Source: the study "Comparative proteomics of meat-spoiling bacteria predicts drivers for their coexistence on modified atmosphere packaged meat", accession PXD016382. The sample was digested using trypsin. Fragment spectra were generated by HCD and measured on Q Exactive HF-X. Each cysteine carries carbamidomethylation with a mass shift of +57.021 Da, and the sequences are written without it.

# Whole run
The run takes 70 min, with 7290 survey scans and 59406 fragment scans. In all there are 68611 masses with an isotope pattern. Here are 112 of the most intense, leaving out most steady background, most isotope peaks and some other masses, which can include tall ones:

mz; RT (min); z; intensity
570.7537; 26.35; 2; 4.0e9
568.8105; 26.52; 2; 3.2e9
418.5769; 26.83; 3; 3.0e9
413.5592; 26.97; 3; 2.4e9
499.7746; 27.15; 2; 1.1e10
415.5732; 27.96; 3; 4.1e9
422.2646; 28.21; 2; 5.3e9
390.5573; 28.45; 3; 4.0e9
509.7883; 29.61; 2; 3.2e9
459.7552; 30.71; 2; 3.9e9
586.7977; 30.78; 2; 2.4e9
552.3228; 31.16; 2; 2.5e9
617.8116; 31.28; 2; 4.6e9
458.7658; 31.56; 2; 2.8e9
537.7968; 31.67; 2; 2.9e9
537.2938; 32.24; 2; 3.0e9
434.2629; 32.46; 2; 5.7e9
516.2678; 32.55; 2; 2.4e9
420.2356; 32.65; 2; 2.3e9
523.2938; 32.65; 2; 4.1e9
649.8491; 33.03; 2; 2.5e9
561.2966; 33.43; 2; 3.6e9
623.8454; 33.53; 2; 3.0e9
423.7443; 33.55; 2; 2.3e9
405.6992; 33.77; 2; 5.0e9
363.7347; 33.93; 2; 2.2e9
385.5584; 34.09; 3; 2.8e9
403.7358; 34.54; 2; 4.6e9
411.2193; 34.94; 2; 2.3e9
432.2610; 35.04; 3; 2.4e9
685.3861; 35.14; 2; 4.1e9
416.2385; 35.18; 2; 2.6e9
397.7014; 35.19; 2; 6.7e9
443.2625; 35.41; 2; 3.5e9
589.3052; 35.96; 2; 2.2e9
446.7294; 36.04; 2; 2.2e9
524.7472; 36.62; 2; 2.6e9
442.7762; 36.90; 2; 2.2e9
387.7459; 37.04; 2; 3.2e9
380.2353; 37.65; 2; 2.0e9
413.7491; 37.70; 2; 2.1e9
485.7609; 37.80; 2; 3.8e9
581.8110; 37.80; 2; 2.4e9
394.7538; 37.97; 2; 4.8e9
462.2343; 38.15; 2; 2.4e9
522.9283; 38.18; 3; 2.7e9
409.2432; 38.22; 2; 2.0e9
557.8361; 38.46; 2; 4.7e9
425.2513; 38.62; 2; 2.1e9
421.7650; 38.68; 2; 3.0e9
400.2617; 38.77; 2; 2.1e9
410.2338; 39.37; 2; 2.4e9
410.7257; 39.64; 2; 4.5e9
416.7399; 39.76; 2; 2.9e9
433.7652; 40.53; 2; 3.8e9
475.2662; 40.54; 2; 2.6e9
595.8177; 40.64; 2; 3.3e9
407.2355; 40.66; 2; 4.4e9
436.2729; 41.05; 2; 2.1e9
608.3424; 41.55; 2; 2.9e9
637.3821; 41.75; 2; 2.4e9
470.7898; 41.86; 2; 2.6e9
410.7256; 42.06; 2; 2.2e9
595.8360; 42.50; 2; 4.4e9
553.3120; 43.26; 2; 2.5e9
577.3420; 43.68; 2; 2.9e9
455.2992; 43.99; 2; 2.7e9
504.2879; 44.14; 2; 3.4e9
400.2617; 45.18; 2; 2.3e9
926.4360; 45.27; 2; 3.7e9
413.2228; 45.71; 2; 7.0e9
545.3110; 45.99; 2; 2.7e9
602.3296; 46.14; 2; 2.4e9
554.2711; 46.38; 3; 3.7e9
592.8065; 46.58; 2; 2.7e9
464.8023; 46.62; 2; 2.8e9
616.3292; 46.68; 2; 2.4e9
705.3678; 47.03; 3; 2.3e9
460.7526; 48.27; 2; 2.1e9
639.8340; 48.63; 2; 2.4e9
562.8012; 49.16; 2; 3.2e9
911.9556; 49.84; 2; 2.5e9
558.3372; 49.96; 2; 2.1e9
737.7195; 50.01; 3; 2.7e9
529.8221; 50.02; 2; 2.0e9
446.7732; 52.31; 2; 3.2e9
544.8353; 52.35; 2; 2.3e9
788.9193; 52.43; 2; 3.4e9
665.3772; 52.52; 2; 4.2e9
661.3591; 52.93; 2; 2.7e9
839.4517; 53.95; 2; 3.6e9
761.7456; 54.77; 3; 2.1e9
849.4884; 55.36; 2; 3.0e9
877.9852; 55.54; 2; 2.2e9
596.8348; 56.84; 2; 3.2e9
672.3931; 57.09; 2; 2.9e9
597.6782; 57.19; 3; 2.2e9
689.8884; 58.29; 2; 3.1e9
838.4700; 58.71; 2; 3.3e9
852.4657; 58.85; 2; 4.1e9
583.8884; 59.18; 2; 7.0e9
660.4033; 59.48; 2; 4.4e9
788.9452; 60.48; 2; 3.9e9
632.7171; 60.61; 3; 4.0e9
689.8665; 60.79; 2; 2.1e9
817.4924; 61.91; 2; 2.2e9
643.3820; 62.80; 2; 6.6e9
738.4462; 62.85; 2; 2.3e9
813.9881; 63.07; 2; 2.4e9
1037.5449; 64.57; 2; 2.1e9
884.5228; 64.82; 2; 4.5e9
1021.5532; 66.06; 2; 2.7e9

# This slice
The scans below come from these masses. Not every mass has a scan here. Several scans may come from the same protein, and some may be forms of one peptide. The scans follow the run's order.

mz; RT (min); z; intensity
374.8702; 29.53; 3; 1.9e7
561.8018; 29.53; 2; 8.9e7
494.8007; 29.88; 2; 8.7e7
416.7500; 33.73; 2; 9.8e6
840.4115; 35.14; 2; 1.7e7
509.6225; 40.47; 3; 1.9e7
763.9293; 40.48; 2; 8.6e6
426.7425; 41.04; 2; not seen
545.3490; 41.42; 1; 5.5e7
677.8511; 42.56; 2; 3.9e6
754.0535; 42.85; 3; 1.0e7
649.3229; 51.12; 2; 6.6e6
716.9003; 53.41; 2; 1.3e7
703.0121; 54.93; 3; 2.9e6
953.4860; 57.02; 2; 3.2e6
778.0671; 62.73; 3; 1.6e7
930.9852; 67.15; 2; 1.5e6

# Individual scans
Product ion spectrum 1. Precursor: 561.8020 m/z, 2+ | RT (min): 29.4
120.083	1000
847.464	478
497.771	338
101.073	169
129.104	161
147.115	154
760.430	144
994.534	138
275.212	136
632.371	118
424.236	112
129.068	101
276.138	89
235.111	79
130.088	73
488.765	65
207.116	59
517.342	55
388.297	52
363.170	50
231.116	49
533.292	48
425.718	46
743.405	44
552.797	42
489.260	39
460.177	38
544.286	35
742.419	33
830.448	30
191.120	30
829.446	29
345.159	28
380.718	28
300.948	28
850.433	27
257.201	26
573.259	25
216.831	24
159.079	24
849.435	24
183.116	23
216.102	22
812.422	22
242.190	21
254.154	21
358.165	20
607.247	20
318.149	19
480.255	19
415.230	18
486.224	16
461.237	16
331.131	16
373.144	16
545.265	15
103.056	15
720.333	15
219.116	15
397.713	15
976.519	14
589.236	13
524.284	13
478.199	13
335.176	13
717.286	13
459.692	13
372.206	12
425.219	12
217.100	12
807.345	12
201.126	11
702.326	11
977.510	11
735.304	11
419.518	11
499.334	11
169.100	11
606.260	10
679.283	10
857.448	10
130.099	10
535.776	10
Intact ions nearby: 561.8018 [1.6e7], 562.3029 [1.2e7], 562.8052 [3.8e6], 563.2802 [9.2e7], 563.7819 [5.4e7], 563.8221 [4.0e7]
Peak annotations:
ion	m/z
y1 +K	147.115
y2 +K	275.212
y3 +I	388.297
y4 +E	517.342
y5 +D	632.371
y6 +Q	760.430
y6++	380.718
y7 +S	847.464
y7++	424.236
y8 +F	994.534
y8++	497.771
y9++ +A	533.292
b2 +GA	129.068
b3 +F	276.138
b4 +S	363.170
b6 +QD	606.260
b7 +E	735.304
y1-H2O	129.104
y1-NH3	130.088
y2-H2O	257.201
y4-H2O	499.334
y6-H2O	742.419
y6-NH3	743.405
y6-NH3++	372.206
y7-H2O	829.446
y7-H2O++	415.230
y8-H2O	976.519
y8-NH3	977.510
y8-H2O++	488.765
y8-NH3++	489.260
y9-H2O++	524.284
b4-H2O	345.159
b6-NH3	589.236
a2	101.073
a4	335.176
precursor-H2O++	552.797
internal AF-CO	191.120
internal FS-CO	207.116
internal SQ	216.102
internal FS-H2O	217.100
internal AF	219.116
internal FS	235.111
internal IK	242.190
internal SQD	331.131
internal DEI	358.165
internal QDE	373.144
internal SQDE	460.177
internal FSQD	478.199
internal QDEI	486.224
immonium F	120.083
y7-H2O isotope	830.448
Putative IDs: {"GAFSQDEIKK": 0.99}

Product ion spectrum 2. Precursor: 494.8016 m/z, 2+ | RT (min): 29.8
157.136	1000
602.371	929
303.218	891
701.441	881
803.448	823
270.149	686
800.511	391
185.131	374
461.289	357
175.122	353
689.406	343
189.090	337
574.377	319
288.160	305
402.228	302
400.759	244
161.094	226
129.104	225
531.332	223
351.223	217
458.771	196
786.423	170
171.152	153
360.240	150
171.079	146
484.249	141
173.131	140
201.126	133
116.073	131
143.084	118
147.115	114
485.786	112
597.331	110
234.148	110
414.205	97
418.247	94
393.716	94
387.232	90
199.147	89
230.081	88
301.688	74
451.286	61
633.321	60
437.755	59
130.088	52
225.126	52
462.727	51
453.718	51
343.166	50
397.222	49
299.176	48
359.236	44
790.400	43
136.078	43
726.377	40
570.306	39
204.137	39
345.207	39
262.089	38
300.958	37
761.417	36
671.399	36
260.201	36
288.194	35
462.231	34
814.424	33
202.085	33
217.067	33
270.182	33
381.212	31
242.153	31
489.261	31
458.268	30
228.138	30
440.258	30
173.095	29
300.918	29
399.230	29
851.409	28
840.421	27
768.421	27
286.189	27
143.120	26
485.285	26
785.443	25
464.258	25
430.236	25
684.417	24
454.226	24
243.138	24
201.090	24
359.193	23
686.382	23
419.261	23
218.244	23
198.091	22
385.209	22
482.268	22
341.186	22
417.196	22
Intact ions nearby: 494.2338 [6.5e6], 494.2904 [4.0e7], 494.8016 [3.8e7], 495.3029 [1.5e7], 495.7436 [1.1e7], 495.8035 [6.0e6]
Peak annotations:
ion	m/z
y1 +R	175.122
y2 +K	303.218
y3 +D	418.247
y4 +L	531.332
y5 +A	602.371
y5++	301.688
y6 +V	701.441
y6++	351.223
y7 +V	800.511
y7++	400.759
y8++ +T	451.286
b2 +ST	189.090
b3 +V	288.160
b4 +V	387.232
b5 +A	458.268
b7 +LD	686.382
y2-NH3	286.189
y6-NH3	684.417
b2-H2O	171.079
b3-H2O	270.149
b5-H2O	440.258
b8-NH3++	399.230
a2	161.094
a4	359.236
internal AL-CO	157.136
internal VV-CO	171.152
internal TV-CO	173.131
internal AL	185.131
internal VV	199.147
internal TV	201.126
Putative IDs: {"STVVALDKR": 0.99}
Likely co-fragmented peptide: M(ox)NELSYSK/2 at m/z 494.23, with y1 147.115, y2 234.148, b2 262.089, y4 484.249, y5 597.331, y6 726.377, y7 840.421

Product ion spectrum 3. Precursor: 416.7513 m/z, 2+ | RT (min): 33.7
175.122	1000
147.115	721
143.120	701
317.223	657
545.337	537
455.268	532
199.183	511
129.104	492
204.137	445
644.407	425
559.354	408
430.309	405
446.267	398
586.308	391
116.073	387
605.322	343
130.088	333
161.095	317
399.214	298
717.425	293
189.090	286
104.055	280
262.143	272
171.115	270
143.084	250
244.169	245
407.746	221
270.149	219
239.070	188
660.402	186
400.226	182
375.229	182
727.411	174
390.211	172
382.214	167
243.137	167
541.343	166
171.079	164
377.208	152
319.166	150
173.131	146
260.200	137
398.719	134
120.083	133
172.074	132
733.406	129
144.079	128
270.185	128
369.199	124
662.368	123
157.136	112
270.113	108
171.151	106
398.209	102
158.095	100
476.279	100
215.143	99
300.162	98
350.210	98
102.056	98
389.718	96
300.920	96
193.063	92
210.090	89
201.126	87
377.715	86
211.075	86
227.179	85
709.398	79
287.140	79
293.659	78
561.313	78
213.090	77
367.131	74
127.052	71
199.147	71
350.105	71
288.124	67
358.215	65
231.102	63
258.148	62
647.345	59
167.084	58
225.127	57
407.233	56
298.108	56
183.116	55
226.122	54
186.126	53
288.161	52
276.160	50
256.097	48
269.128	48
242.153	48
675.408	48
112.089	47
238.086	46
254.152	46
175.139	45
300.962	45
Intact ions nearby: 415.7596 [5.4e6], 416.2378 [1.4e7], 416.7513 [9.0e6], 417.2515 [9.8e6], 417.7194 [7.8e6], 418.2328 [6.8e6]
Relative to scan 2, this peptide measures about 156.10 Da lighter. The peaks in common include that scan's b2 and b3. Shifted by that mass: scan 2's y2 to 147.115 (y1 here), y3 to 262.143 (y2 here), y4 to 375.229 (y3 here), y5 to 446.267 (y4 here), y6 to 545.337 (y5 here).
Peak annotations:
ion	m/z
y1 +K	147.115
y2 +D	262.143
y3 +L	375.229
y4 +A	446.267
y5 +V	545.337
y6 +V	644.407
b2 +ST	189.090
b3 +V	288.161
y1-H2O	129.104
y1-NH3	130.088
b2-H2O	171.079
b3-H2O	270.149
a2	161.095
precursor-H2O++	407.746
internal VVA	270.185
internal ALD	300.162
Putative IDs: {"STVVALDK": 0.90}

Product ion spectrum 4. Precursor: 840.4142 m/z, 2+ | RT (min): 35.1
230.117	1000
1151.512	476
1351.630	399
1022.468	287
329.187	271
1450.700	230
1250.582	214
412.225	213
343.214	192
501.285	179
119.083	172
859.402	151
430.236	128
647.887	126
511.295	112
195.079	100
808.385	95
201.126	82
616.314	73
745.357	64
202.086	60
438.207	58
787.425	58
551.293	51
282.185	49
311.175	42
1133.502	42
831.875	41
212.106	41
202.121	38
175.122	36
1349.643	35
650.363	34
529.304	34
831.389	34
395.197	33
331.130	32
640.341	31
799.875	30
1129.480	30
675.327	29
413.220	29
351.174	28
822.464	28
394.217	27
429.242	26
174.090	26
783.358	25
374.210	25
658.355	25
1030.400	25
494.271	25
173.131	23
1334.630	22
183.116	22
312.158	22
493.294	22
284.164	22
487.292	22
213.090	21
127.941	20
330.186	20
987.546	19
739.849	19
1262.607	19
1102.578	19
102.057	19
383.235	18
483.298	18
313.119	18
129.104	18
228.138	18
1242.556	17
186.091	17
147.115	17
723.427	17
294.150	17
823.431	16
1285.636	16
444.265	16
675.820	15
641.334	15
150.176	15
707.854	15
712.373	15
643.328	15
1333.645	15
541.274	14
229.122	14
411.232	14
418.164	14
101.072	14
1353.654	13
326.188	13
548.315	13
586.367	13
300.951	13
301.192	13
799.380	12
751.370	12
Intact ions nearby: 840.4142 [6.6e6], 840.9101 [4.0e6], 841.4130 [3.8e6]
Peak annotations:
ion	m/z
y1 +R	175.122
y3 +PA	343.214
y4 +T	444.265
y5 +G	501.285
y6 +D	616.314
y7 +E	745.357
y8 +N	859.402
y9 +Y	1022.468
y10 +E	1151.512
y11 +V	1250.582
y12 +T	1351.630
y13 +V	1450.700
b2 +TQ	230.117
b3 +V	329.187
b4 +T	430.236
b5 +V	529.304
b6 +E	658.355
y3-NH3	326.188
y10-H2O	1133.502
b2-H2O	212.106
b2-NH3	213.090
b3-H2O	311.175
b3-NH3	312.158
b4-H2O	412.225
b5-H2O	511.295
b6-H2O	640.341
a2	202.121
a3	301.192
internal VT-CO	173.131
internal VT-H2O	183.116
internal VT	201.126
internal QV	228.138
internal VE	229.122
internal VTVE	429.242
immonium Q	101.072
immonium E	102.057
Putative IDs: {"TQVTVEYNEDGTPAR": 0.90}

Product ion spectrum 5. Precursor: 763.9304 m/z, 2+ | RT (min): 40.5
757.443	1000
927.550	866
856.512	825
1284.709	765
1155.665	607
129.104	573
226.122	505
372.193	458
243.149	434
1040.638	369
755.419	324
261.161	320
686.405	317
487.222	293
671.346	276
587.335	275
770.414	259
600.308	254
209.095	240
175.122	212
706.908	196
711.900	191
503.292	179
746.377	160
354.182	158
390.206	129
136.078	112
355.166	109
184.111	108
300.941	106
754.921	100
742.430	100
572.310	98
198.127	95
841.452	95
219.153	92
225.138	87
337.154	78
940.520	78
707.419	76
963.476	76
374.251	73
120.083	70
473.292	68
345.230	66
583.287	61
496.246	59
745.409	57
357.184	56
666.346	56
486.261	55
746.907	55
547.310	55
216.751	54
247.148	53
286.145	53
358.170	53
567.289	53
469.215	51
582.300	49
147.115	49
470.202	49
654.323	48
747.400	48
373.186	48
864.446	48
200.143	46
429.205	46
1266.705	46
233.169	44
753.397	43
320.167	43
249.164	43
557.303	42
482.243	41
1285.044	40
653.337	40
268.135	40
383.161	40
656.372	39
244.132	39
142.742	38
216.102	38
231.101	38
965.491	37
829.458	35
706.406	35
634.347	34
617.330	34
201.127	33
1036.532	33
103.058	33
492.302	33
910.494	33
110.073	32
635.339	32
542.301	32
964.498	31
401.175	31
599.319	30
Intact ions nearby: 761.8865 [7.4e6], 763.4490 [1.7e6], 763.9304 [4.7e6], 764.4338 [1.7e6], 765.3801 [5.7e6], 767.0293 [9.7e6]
Peak annotations:
ion	m/z
y1 +R	175.122
y3 +GL	345.230
y4 +Q	473.292
y5 +N	587.335
y6 +V	686.405
y7 +A	757.443
y8 +V	856.512
y9 +A	927.550
y10 +L	1040.638
y11 +D	1155.665
y12 +E	1284.709
y13++ +K	706.908
b2 +NK	243.149
b3 +E	372.193
b4 +D	487.222
b5 +L	600.308
b6 +A	671.346
b7 +V	770.414
b8 +A	841.452
b9 +V	940.520
y12-H2O	1266.705
y12-NH3++	634.347
b2-H2O	225.138
b2-NH3	226.122
b3-H2O	354.182
b3-NH3	355.166
b4-H2O	469.215
b5-H2O	582.300
b5-NH3	583.287
b6-H2O	653.337
b6-NH3	654.323
a5	572.310
precursor-H2O++	754.921
precursor-NH3++	755.419
internal EDLA	429.205
internal KEDL	486.261
Putative IDs: {"NKEDLAVAVNQGLR": 0.99}

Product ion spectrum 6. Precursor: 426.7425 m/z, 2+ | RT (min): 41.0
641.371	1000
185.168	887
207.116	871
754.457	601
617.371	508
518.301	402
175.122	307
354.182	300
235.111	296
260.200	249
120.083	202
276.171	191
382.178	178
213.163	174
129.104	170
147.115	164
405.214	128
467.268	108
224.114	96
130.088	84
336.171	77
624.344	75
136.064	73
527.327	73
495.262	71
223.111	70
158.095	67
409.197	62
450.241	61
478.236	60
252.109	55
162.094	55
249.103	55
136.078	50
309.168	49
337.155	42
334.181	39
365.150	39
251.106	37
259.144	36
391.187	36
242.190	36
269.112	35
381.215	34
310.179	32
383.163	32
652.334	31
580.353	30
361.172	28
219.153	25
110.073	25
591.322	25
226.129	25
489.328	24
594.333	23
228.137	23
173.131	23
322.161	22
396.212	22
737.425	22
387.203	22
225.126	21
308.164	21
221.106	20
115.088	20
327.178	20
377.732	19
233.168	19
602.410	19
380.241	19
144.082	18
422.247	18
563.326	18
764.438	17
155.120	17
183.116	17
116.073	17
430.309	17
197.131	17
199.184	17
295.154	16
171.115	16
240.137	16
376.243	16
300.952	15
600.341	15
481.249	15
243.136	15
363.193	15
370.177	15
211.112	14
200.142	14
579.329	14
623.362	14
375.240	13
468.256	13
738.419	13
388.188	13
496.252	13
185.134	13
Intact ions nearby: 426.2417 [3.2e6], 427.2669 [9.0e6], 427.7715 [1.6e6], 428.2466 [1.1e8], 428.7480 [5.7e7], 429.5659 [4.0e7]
Peak annotations:
ion	m/z
y1 +R	175.122
y2 +T	276.171
y3 +E	405.214
y4 +L	518.301
y5 +V	617.371
y6 +F	764.438
b2 +SF	235.111
b3 +V	334.181
y1-NH3	158.095
y2-NH3	259.144
y3-H2O	387.203
y3-NH3	388.188
y5-NH3	600.341
a2	207.116
immonium F	120.083
Putative IDs: {"SFVLETR with an M+1 precursor": 0.99}

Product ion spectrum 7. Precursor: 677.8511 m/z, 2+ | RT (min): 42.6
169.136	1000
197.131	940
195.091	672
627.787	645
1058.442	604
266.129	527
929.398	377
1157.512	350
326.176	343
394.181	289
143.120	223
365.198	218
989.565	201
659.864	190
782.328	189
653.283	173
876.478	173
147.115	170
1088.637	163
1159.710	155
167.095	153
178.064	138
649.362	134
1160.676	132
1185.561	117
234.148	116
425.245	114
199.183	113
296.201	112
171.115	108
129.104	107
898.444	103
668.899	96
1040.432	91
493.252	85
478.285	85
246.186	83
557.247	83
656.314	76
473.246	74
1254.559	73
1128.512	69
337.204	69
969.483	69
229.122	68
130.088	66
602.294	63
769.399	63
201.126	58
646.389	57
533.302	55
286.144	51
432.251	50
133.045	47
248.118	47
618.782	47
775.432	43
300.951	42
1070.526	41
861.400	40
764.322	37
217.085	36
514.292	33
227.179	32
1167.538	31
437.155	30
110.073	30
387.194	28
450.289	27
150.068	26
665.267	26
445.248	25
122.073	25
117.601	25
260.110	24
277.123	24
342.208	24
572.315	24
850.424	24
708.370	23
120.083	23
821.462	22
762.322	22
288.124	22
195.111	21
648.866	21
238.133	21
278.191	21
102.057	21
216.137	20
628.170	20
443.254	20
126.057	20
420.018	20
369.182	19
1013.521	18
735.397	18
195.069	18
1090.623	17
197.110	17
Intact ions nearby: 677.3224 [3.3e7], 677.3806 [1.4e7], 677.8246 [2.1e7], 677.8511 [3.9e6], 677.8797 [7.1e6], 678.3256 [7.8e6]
Peak annotations:
ion	m/z
y1 +K	147.115
y7	735.397
y8 +D	850.424
y10 +DY	1128.512
b2 +LL	227.179
b3 +D	342.208
y1-H2O	129.104
y1-NH3	130.088
b5-H2O	602.294
b8-H2O	861.400
a2	199.183
immonium E	102.057
Putative IDs: {"LLDYDTSASIEK": 0.30, "other": 0.70}
Likely co-fragmented peptide: VPVEFECVCSK/2 at m/z 677.32, with b2 197.131, y2 234.148, b3 296.201, y3 394.181, b4 425.245, y4 493.252, b5 572.315, y5 653.283, y6 782.328, y7 929.398, y8 1058.442, y9 1157.512, y10 1254.559

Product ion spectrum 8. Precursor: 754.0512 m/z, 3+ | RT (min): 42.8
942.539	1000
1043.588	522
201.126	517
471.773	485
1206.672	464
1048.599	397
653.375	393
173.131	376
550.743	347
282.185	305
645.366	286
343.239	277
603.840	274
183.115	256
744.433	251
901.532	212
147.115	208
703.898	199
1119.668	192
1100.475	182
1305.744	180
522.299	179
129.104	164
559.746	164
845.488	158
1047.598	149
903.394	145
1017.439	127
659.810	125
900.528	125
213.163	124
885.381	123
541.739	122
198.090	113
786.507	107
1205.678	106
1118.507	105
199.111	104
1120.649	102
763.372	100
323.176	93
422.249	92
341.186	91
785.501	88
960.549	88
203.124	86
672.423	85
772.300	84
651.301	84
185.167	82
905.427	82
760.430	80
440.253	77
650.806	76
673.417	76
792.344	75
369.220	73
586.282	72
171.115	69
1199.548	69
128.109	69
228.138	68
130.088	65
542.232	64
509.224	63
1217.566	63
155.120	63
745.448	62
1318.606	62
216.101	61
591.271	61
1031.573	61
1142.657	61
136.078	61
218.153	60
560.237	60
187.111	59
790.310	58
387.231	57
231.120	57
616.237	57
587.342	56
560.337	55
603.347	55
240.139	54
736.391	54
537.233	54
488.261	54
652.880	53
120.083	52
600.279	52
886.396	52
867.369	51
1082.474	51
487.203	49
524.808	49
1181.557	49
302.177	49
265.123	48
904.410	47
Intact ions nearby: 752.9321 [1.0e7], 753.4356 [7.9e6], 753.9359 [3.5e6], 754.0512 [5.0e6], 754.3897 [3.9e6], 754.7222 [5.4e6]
Peak annotations:
ion	m/z
y1 +K	147.115
y2 +A	218.153
y6	645.366
y7 +V	744.433
y8 +T	845.488
y9 +P	942.539
y9++	471.773
y10 +T	1043.588
y10++	522.299
y11 +V	1142.657
b4	487.203
b5 +E	616.237
b7 +SS	790.310
b8 +I	903.394
b9 +N	1017.439
b9++	509.224
b10 +T	1118.507
b10++	559.746
b11 +V	1217.566
b12 +T	1318.606
b12++	659.810
y1-H2O	129.104
y1-NH3	130.088
y2-NH3	201.126
b7-H2O	772.300
b8-H2O	885.381
b10-H2O	1100.475
b10-H2O++	550.743
b11-H2O	1199.548
b11-H2O++	600.279
b12-H2O++	650.806
b12-NH3++	651.301
a2	265.123
internal TP-CO	171.115
internal NT-H2O	198.090
internal TP	199.111
internal NT	216.101
internal IN	228.138
internal TVT	302.177
immonium Y	136.078
Putative IDs: {"EYGHESSINTVTPTVGQELAK": 0.99}
Likely co-fragmented peptide: VTVSAFDINSKPVK/2 at m/z 752.93, with y3 343.239, b4 387.231, y7 785.501, y8 900.528, y9 1047.598

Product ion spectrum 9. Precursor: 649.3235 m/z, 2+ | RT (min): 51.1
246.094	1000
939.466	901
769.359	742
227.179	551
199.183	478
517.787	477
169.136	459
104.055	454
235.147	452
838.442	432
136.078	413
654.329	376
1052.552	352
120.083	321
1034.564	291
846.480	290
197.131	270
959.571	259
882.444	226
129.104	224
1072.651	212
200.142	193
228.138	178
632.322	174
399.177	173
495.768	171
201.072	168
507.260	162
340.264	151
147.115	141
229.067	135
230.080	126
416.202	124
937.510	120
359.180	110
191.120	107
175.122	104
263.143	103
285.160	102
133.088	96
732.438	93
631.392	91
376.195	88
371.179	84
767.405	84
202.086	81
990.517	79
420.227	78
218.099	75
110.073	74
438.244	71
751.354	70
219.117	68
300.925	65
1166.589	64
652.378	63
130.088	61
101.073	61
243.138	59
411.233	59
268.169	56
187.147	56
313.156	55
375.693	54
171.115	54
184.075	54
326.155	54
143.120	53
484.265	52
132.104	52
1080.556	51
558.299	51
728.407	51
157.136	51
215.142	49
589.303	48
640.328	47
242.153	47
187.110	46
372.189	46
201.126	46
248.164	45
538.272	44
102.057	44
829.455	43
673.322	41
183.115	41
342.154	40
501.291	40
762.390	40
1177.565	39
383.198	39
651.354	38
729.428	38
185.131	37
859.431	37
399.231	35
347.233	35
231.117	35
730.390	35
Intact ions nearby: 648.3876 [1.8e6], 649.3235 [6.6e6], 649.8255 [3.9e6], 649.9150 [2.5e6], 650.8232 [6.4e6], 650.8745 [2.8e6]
Peak annotations:
ion	m/z
y1 +R	175.122
y4 +SGT	420.227
y5 +S	507.260
y6 +F	654.329
y7 +D	769.359
y8 +I	882.444
y9 +G	939.466
y10 +L	1052.552
y11 +N	1166.589
b2 +MN	246.094
b3 +L	359.180
b4 +G	416.202
y7-H2O	751.354
b2-NH3	229.067
b3-NH3	342.154
b4-NH3	399.177
a2	218.099
internal NLG	285.160
internal IDF	376.195
internal LGID	399.231
immonium M	104.055
immonium F	120.083
Putative IDs: {"MNLGIDFSSGTR": 0.99}
Likely co-fragmented peptide: ILIINTGVQSIK/2 at m/z 649.92, with y1 147.115, b2 227.179, b3 340.264, y3 347.233, y7 732.438, y8 846.480, y9 959.571, y10 1072.651

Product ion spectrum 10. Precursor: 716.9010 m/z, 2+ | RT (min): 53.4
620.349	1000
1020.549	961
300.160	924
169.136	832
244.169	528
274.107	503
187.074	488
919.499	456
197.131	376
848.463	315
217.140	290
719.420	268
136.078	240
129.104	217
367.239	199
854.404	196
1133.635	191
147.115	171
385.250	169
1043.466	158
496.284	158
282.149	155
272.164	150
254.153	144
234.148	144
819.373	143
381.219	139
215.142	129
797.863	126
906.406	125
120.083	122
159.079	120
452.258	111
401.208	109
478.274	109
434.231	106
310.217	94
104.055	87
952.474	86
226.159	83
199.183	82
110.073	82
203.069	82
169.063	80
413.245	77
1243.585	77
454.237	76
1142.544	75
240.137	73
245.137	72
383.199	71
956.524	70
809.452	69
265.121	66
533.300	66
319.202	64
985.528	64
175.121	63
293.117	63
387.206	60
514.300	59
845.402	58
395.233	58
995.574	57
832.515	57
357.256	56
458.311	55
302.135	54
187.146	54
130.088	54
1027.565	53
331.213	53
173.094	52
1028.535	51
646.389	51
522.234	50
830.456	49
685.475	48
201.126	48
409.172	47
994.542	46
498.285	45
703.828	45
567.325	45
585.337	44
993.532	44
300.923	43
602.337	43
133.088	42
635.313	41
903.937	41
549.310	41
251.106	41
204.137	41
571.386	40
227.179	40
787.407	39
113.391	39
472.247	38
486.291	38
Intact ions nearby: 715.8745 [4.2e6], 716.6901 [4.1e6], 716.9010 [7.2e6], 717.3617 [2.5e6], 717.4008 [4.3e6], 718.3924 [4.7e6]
Peak annotations:
ion	m/z
y1 +K	147.115
y2 +S	234.148
y3 +F	381.219
y4 +A	452.258
y6 +PA	620.349
y7 +V	719.420
y8 +E	848.463
y9 +A	919.499
y10 +T	1020.549
y11 +I	1133.635
y11++	567.325
b2 +EG	187.074
b3 +L	300.160
b4 +I	413.245
b6 +TA	585.337
y1-H2O	129.104
y1-NH3	130.088
y6-H2O	602.337
y8-H2O	830.456
b2-H2O	169.063
b3-H2O	282.149
b4-H2O	395.233
b5-H2O	496.284
a2	159.079
a3	272.164
a4	385.250
internal VP-CO	169.136
internal TA	173.094
internal IT-CO	187.146
internal VP	197.131
internal LI-CO	199.183
internal IT	215.142
internal LI	227.179
internal PAA	240.137
internal PAAF	387.206
internal TAEV	401.208
immonium F	120.083
Putative IDs: {"EGLITAEVPAAFSK": 0.99}

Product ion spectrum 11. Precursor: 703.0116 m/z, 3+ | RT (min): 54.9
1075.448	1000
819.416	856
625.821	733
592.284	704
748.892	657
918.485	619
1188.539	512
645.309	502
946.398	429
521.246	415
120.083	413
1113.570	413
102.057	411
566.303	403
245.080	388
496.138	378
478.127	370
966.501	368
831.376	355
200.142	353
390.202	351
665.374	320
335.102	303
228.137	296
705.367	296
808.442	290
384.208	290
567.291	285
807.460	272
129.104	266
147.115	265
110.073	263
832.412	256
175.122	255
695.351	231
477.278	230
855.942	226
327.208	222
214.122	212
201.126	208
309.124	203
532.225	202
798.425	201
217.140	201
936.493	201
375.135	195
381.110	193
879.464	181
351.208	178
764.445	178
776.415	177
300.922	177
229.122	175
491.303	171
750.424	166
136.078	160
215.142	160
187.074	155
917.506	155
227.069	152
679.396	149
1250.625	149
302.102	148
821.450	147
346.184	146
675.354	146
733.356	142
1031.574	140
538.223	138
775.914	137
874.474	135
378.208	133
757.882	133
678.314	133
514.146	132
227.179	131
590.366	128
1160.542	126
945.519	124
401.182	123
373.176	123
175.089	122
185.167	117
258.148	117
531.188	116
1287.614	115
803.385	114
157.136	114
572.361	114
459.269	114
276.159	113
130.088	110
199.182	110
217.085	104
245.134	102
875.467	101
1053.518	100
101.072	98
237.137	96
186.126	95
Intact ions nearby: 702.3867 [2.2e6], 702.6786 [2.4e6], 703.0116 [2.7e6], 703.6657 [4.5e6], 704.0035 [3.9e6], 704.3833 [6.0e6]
Peak annotations:
ion	m/z
y1 +K	147.115
y2 +E	276.159
y3 +N	390.202
y4 +M	521.246
y5 +A	592.284
y6 +L	705.367
y7 +N	819.416
y8 +V	918.485
y9 +L	1031.574
b3 +RED	401.182
b4 +M	532.225
b5 +I	645.309
b7 +GE	831.376
b8 +D	946.398
b9 +E	1075.448
b9++	538.223
b10 +L	1188.539
b11 +V	1287.614
b13++ +NL	757.882
y1-H2O	129.104
y1-NH3	130.088
y2-H2O	258.148
y3-NH3	373.176
a7	803.385
a10	1160.542
internal GED	302.102
internal LVN	327.208
internal MNE	375.135
immonium E	102.057
Putative IDs: {"REDMIGEDELVNLAMNEK with an M+1 precursor": 0.99}

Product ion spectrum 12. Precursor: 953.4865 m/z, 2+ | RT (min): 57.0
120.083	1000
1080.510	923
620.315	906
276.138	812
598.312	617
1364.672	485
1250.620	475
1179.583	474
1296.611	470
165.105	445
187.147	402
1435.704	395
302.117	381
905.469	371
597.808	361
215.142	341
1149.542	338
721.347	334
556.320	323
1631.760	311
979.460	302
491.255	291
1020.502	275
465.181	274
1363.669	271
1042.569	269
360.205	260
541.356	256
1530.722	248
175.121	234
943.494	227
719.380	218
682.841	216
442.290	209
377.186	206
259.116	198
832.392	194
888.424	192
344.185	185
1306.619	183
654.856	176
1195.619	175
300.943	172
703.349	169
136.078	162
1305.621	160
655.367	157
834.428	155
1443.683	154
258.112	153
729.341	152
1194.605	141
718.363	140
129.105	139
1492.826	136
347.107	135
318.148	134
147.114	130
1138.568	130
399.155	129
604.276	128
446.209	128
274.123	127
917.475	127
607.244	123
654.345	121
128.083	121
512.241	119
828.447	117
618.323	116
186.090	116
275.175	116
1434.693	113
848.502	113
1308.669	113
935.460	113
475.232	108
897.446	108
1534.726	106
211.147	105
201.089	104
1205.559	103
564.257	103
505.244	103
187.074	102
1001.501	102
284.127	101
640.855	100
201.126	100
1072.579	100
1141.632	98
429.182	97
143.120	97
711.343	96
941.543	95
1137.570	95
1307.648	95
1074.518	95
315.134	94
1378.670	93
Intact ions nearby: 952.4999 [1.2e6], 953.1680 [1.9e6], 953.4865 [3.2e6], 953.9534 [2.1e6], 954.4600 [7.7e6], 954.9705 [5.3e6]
Peak annotations:
ion	m/z
y1 +K	147.114
y2 +Q	275.175
y5 +PM(ox)T	620.315
y6 +V	719.380
y7 +W	905.469
b2 +IP	211.147
b5 +ADD	512.241
b8 +TFQ	888.424
b9 +L	1001.501
b13	1530.722
y1-H2O	129.105
y4-H2O	505.244
immonium F	120.083
Putative IDs: {"IPADDTFQLWVPM(ox)TQK": 0.99}
Likely co-fragmented peptide: TLEEGQAVTFEVEDGQR/2 at m/z 954.46, with y1 175.121, b2 215.142, b3 344.185, y3 360.205, y4 475.232, y5 604.276, y6 703.349, y7 832.392, y8 979.460, y9 1080.510, y10 1179.583, y11 1250.620, y12 1378.670, y13 1435.704

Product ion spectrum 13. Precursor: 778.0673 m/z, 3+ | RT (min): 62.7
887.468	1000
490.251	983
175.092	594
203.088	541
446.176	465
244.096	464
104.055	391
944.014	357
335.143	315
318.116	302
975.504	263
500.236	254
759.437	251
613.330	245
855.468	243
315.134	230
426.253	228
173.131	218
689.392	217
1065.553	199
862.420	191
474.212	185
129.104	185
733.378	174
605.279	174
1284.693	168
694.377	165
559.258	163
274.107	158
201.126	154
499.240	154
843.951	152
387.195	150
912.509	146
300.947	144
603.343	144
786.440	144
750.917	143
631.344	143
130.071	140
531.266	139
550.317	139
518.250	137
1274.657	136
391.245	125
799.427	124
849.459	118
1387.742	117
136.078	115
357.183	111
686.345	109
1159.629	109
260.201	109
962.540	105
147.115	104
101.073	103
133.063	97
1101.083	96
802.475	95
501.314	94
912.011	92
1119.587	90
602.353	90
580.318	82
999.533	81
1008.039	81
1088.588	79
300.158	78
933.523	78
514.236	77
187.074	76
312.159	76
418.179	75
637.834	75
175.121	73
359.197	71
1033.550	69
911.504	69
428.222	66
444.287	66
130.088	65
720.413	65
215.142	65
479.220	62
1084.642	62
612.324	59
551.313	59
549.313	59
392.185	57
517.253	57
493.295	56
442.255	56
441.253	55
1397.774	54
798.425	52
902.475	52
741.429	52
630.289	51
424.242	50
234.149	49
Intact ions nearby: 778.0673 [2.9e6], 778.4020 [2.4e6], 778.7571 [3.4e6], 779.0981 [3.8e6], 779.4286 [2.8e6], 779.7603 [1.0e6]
Peak annotations:
ion	m/z
y1 +R	175.121
y4 +PM(ox)A	490.251
y5 +D	605.279
y6 +K	733.378
y7 +E	862.420
y8 +L	975.504
y9 +I	1088.588
y10 +A	1159.629
y10++	580.318
y11 +D	1274.657
y11++	637.834
y12 +L	1387.742
y12++	694.377
y13++ +I	750.917
y14++ +A	786.440
y15++ +D	843.951
y16++ +S	887.468
y17++ +I	944.014
y18++ +Q	1008.039
y19++ +D	1065.553
y20++ +A	1101.083
b2 +MA	203.088
b3 +D	318.116
b4 +Q	446.176
b5 +I	559.258
y4-CH4SO	426.253
y7-CH4SO	798.425
y8-CH4SO	911.504
y16-CH4SO++	855.468
y17-CH4SO++	912.011
y18-NH3++	999.533
y19-CH4SO++	1033.550
a2	175.092
a4	418.179
a5	531.266
internal IS-CO	173.131
internal AD	187.074
internal IS	201.126
internal DQ	244.096
internal SDA	274.107
internal DAI	300.158
internal ADQ	315.134
internal DQI	357.183
internal ISDA	387.195
internal ADQI	428.222
immonium Q	101.073
immonium M	104.055
y17-CH4SO++ isotope	912.509
Putative IDs: {"MADQISDAILDAILEKDPM(ox)AR": 0.99}

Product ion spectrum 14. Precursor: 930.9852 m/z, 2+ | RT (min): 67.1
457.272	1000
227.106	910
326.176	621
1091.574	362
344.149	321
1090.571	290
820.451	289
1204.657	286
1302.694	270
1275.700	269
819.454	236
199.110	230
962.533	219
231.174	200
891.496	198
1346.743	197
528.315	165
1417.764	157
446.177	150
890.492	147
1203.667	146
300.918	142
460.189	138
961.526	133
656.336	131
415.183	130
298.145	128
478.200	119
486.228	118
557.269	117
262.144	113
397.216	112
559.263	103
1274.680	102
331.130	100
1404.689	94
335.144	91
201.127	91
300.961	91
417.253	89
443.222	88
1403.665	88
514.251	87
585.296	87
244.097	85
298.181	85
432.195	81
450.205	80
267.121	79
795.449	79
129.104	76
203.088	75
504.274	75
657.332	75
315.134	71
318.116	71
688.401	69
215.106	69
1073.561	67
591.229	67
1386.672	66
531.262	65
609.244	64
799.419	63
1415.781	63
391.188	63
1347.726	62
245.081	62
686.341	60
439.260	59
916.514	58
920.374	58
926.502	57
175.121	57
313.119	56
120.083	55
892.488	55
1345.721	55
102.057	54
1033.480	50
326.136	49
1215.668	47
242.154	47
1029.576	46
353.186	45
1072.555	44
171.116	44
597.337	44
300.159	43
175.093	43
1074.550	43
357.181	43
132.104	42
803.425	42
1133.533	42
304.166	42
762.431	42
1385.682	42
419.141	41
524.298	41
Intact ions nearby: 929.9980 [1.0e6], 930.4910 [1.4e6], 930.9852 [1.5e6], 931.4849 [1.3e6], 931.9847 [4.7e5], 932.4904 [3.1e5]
Compared with scan 13, this peptide measures about 471.22 Da lighter. The peaks in common include that scan's b2, b3, b4 and b5. Shifted by that mass: that scan's y7 to 391.188 (y3 here), y8 to 504.274 (y4 here), y10 to 688.401 (y6 here), y11 to 803.425 (y7 here), y12 to 916.514 (y8 here).
Peak annotations:
ion	m/z
y2 +KD	262.144
y3 +E	391.188
y4 +L	504.274
y6 +AI	688.401
y7 +D	803.425
y8 +L	916.514
y11 +DAI	1215.668
y12 +S	1302.694
y13 +I	1415.781
b2 +MA	203.088
b3 +D	318.116
b4 +Q	446.177
b5 +I	559.263
a2	175.093
immonium E	102.057
Putative IDs: {"MADQISDAILDAILEKD": 0.90}

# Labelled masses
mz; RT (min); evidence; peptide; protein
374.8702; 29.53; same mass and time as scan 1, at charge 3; GAFSQDEIKK; secF
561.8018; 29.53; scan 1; GAFSQDEIKK; secF
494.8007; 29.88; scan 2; STVVALDKR; secF
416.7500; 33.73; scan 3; STVVALDK; secF
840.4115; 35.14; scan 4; TQVTVEYNEDGTPAR; metK
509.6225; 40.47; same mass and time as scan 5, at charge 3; NKEDLAVAVNQGLR; secF
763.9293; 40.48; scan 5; NKEDLAVAVNQGLR; secF
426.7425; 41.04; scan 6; SFVLETR with an M+1 precursor; DUF5068 domain-containing protein (A0A291BX06)
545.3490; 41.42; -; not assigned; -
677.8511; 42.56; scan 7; LLDYDTSASIEK (only a guess); DUF5068 domain-containing protein (A0A291BX06), if the peptide is right
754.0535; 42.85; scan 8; EYGHESSINTVTPTVGQELAK; secF
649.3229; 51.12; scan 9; MNLGIDFSSGTR; secF
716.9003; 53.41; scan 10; EGLITAEVPAAFSK; DUF5068 domain-containing protein (A0A291BX06)
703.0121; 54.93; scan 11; REDMIGEDELVNLAMNEK with an M+1 precursor; DUF5068 domain-containing protein (A0A291BX06)
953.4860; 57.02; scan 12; IPADDTFQLWVPM(ox)TQK; Putative 4-oxalocrotonate tautomerase, isomerase activity (A0A2X0QDZ6)
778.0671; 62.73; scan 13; MADQISDAILDAILEKDPM(ox)AR; metK
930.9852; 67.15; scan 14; MADQISDAILDAILEKD; metK

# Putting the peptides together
- Scans 1, 2, 3, 5, 8 and 9: 6 peptides of Multifunctional fusion protein (secF, A0A1D2LTY8). These scans cover residues 65-73, 477-488, 532-541, 549-569 and 658-671 of its 756 residues.
- Scans 4, 13 and 14: 3 peptides of S-adenosylmethionine synthase (metK, A0A1D2LKG8). These scans cover residues 21-41 and 180-194 of its 398 residues.
- Scans 6, 10 and 11: 3 peptides of DUF5068 domain-containing protein (CNY62_04765, A0A291BX06). These scans cover residues 222-235, 241-258 and 406-412 of its 434 residues. Scan 7 may belong here too.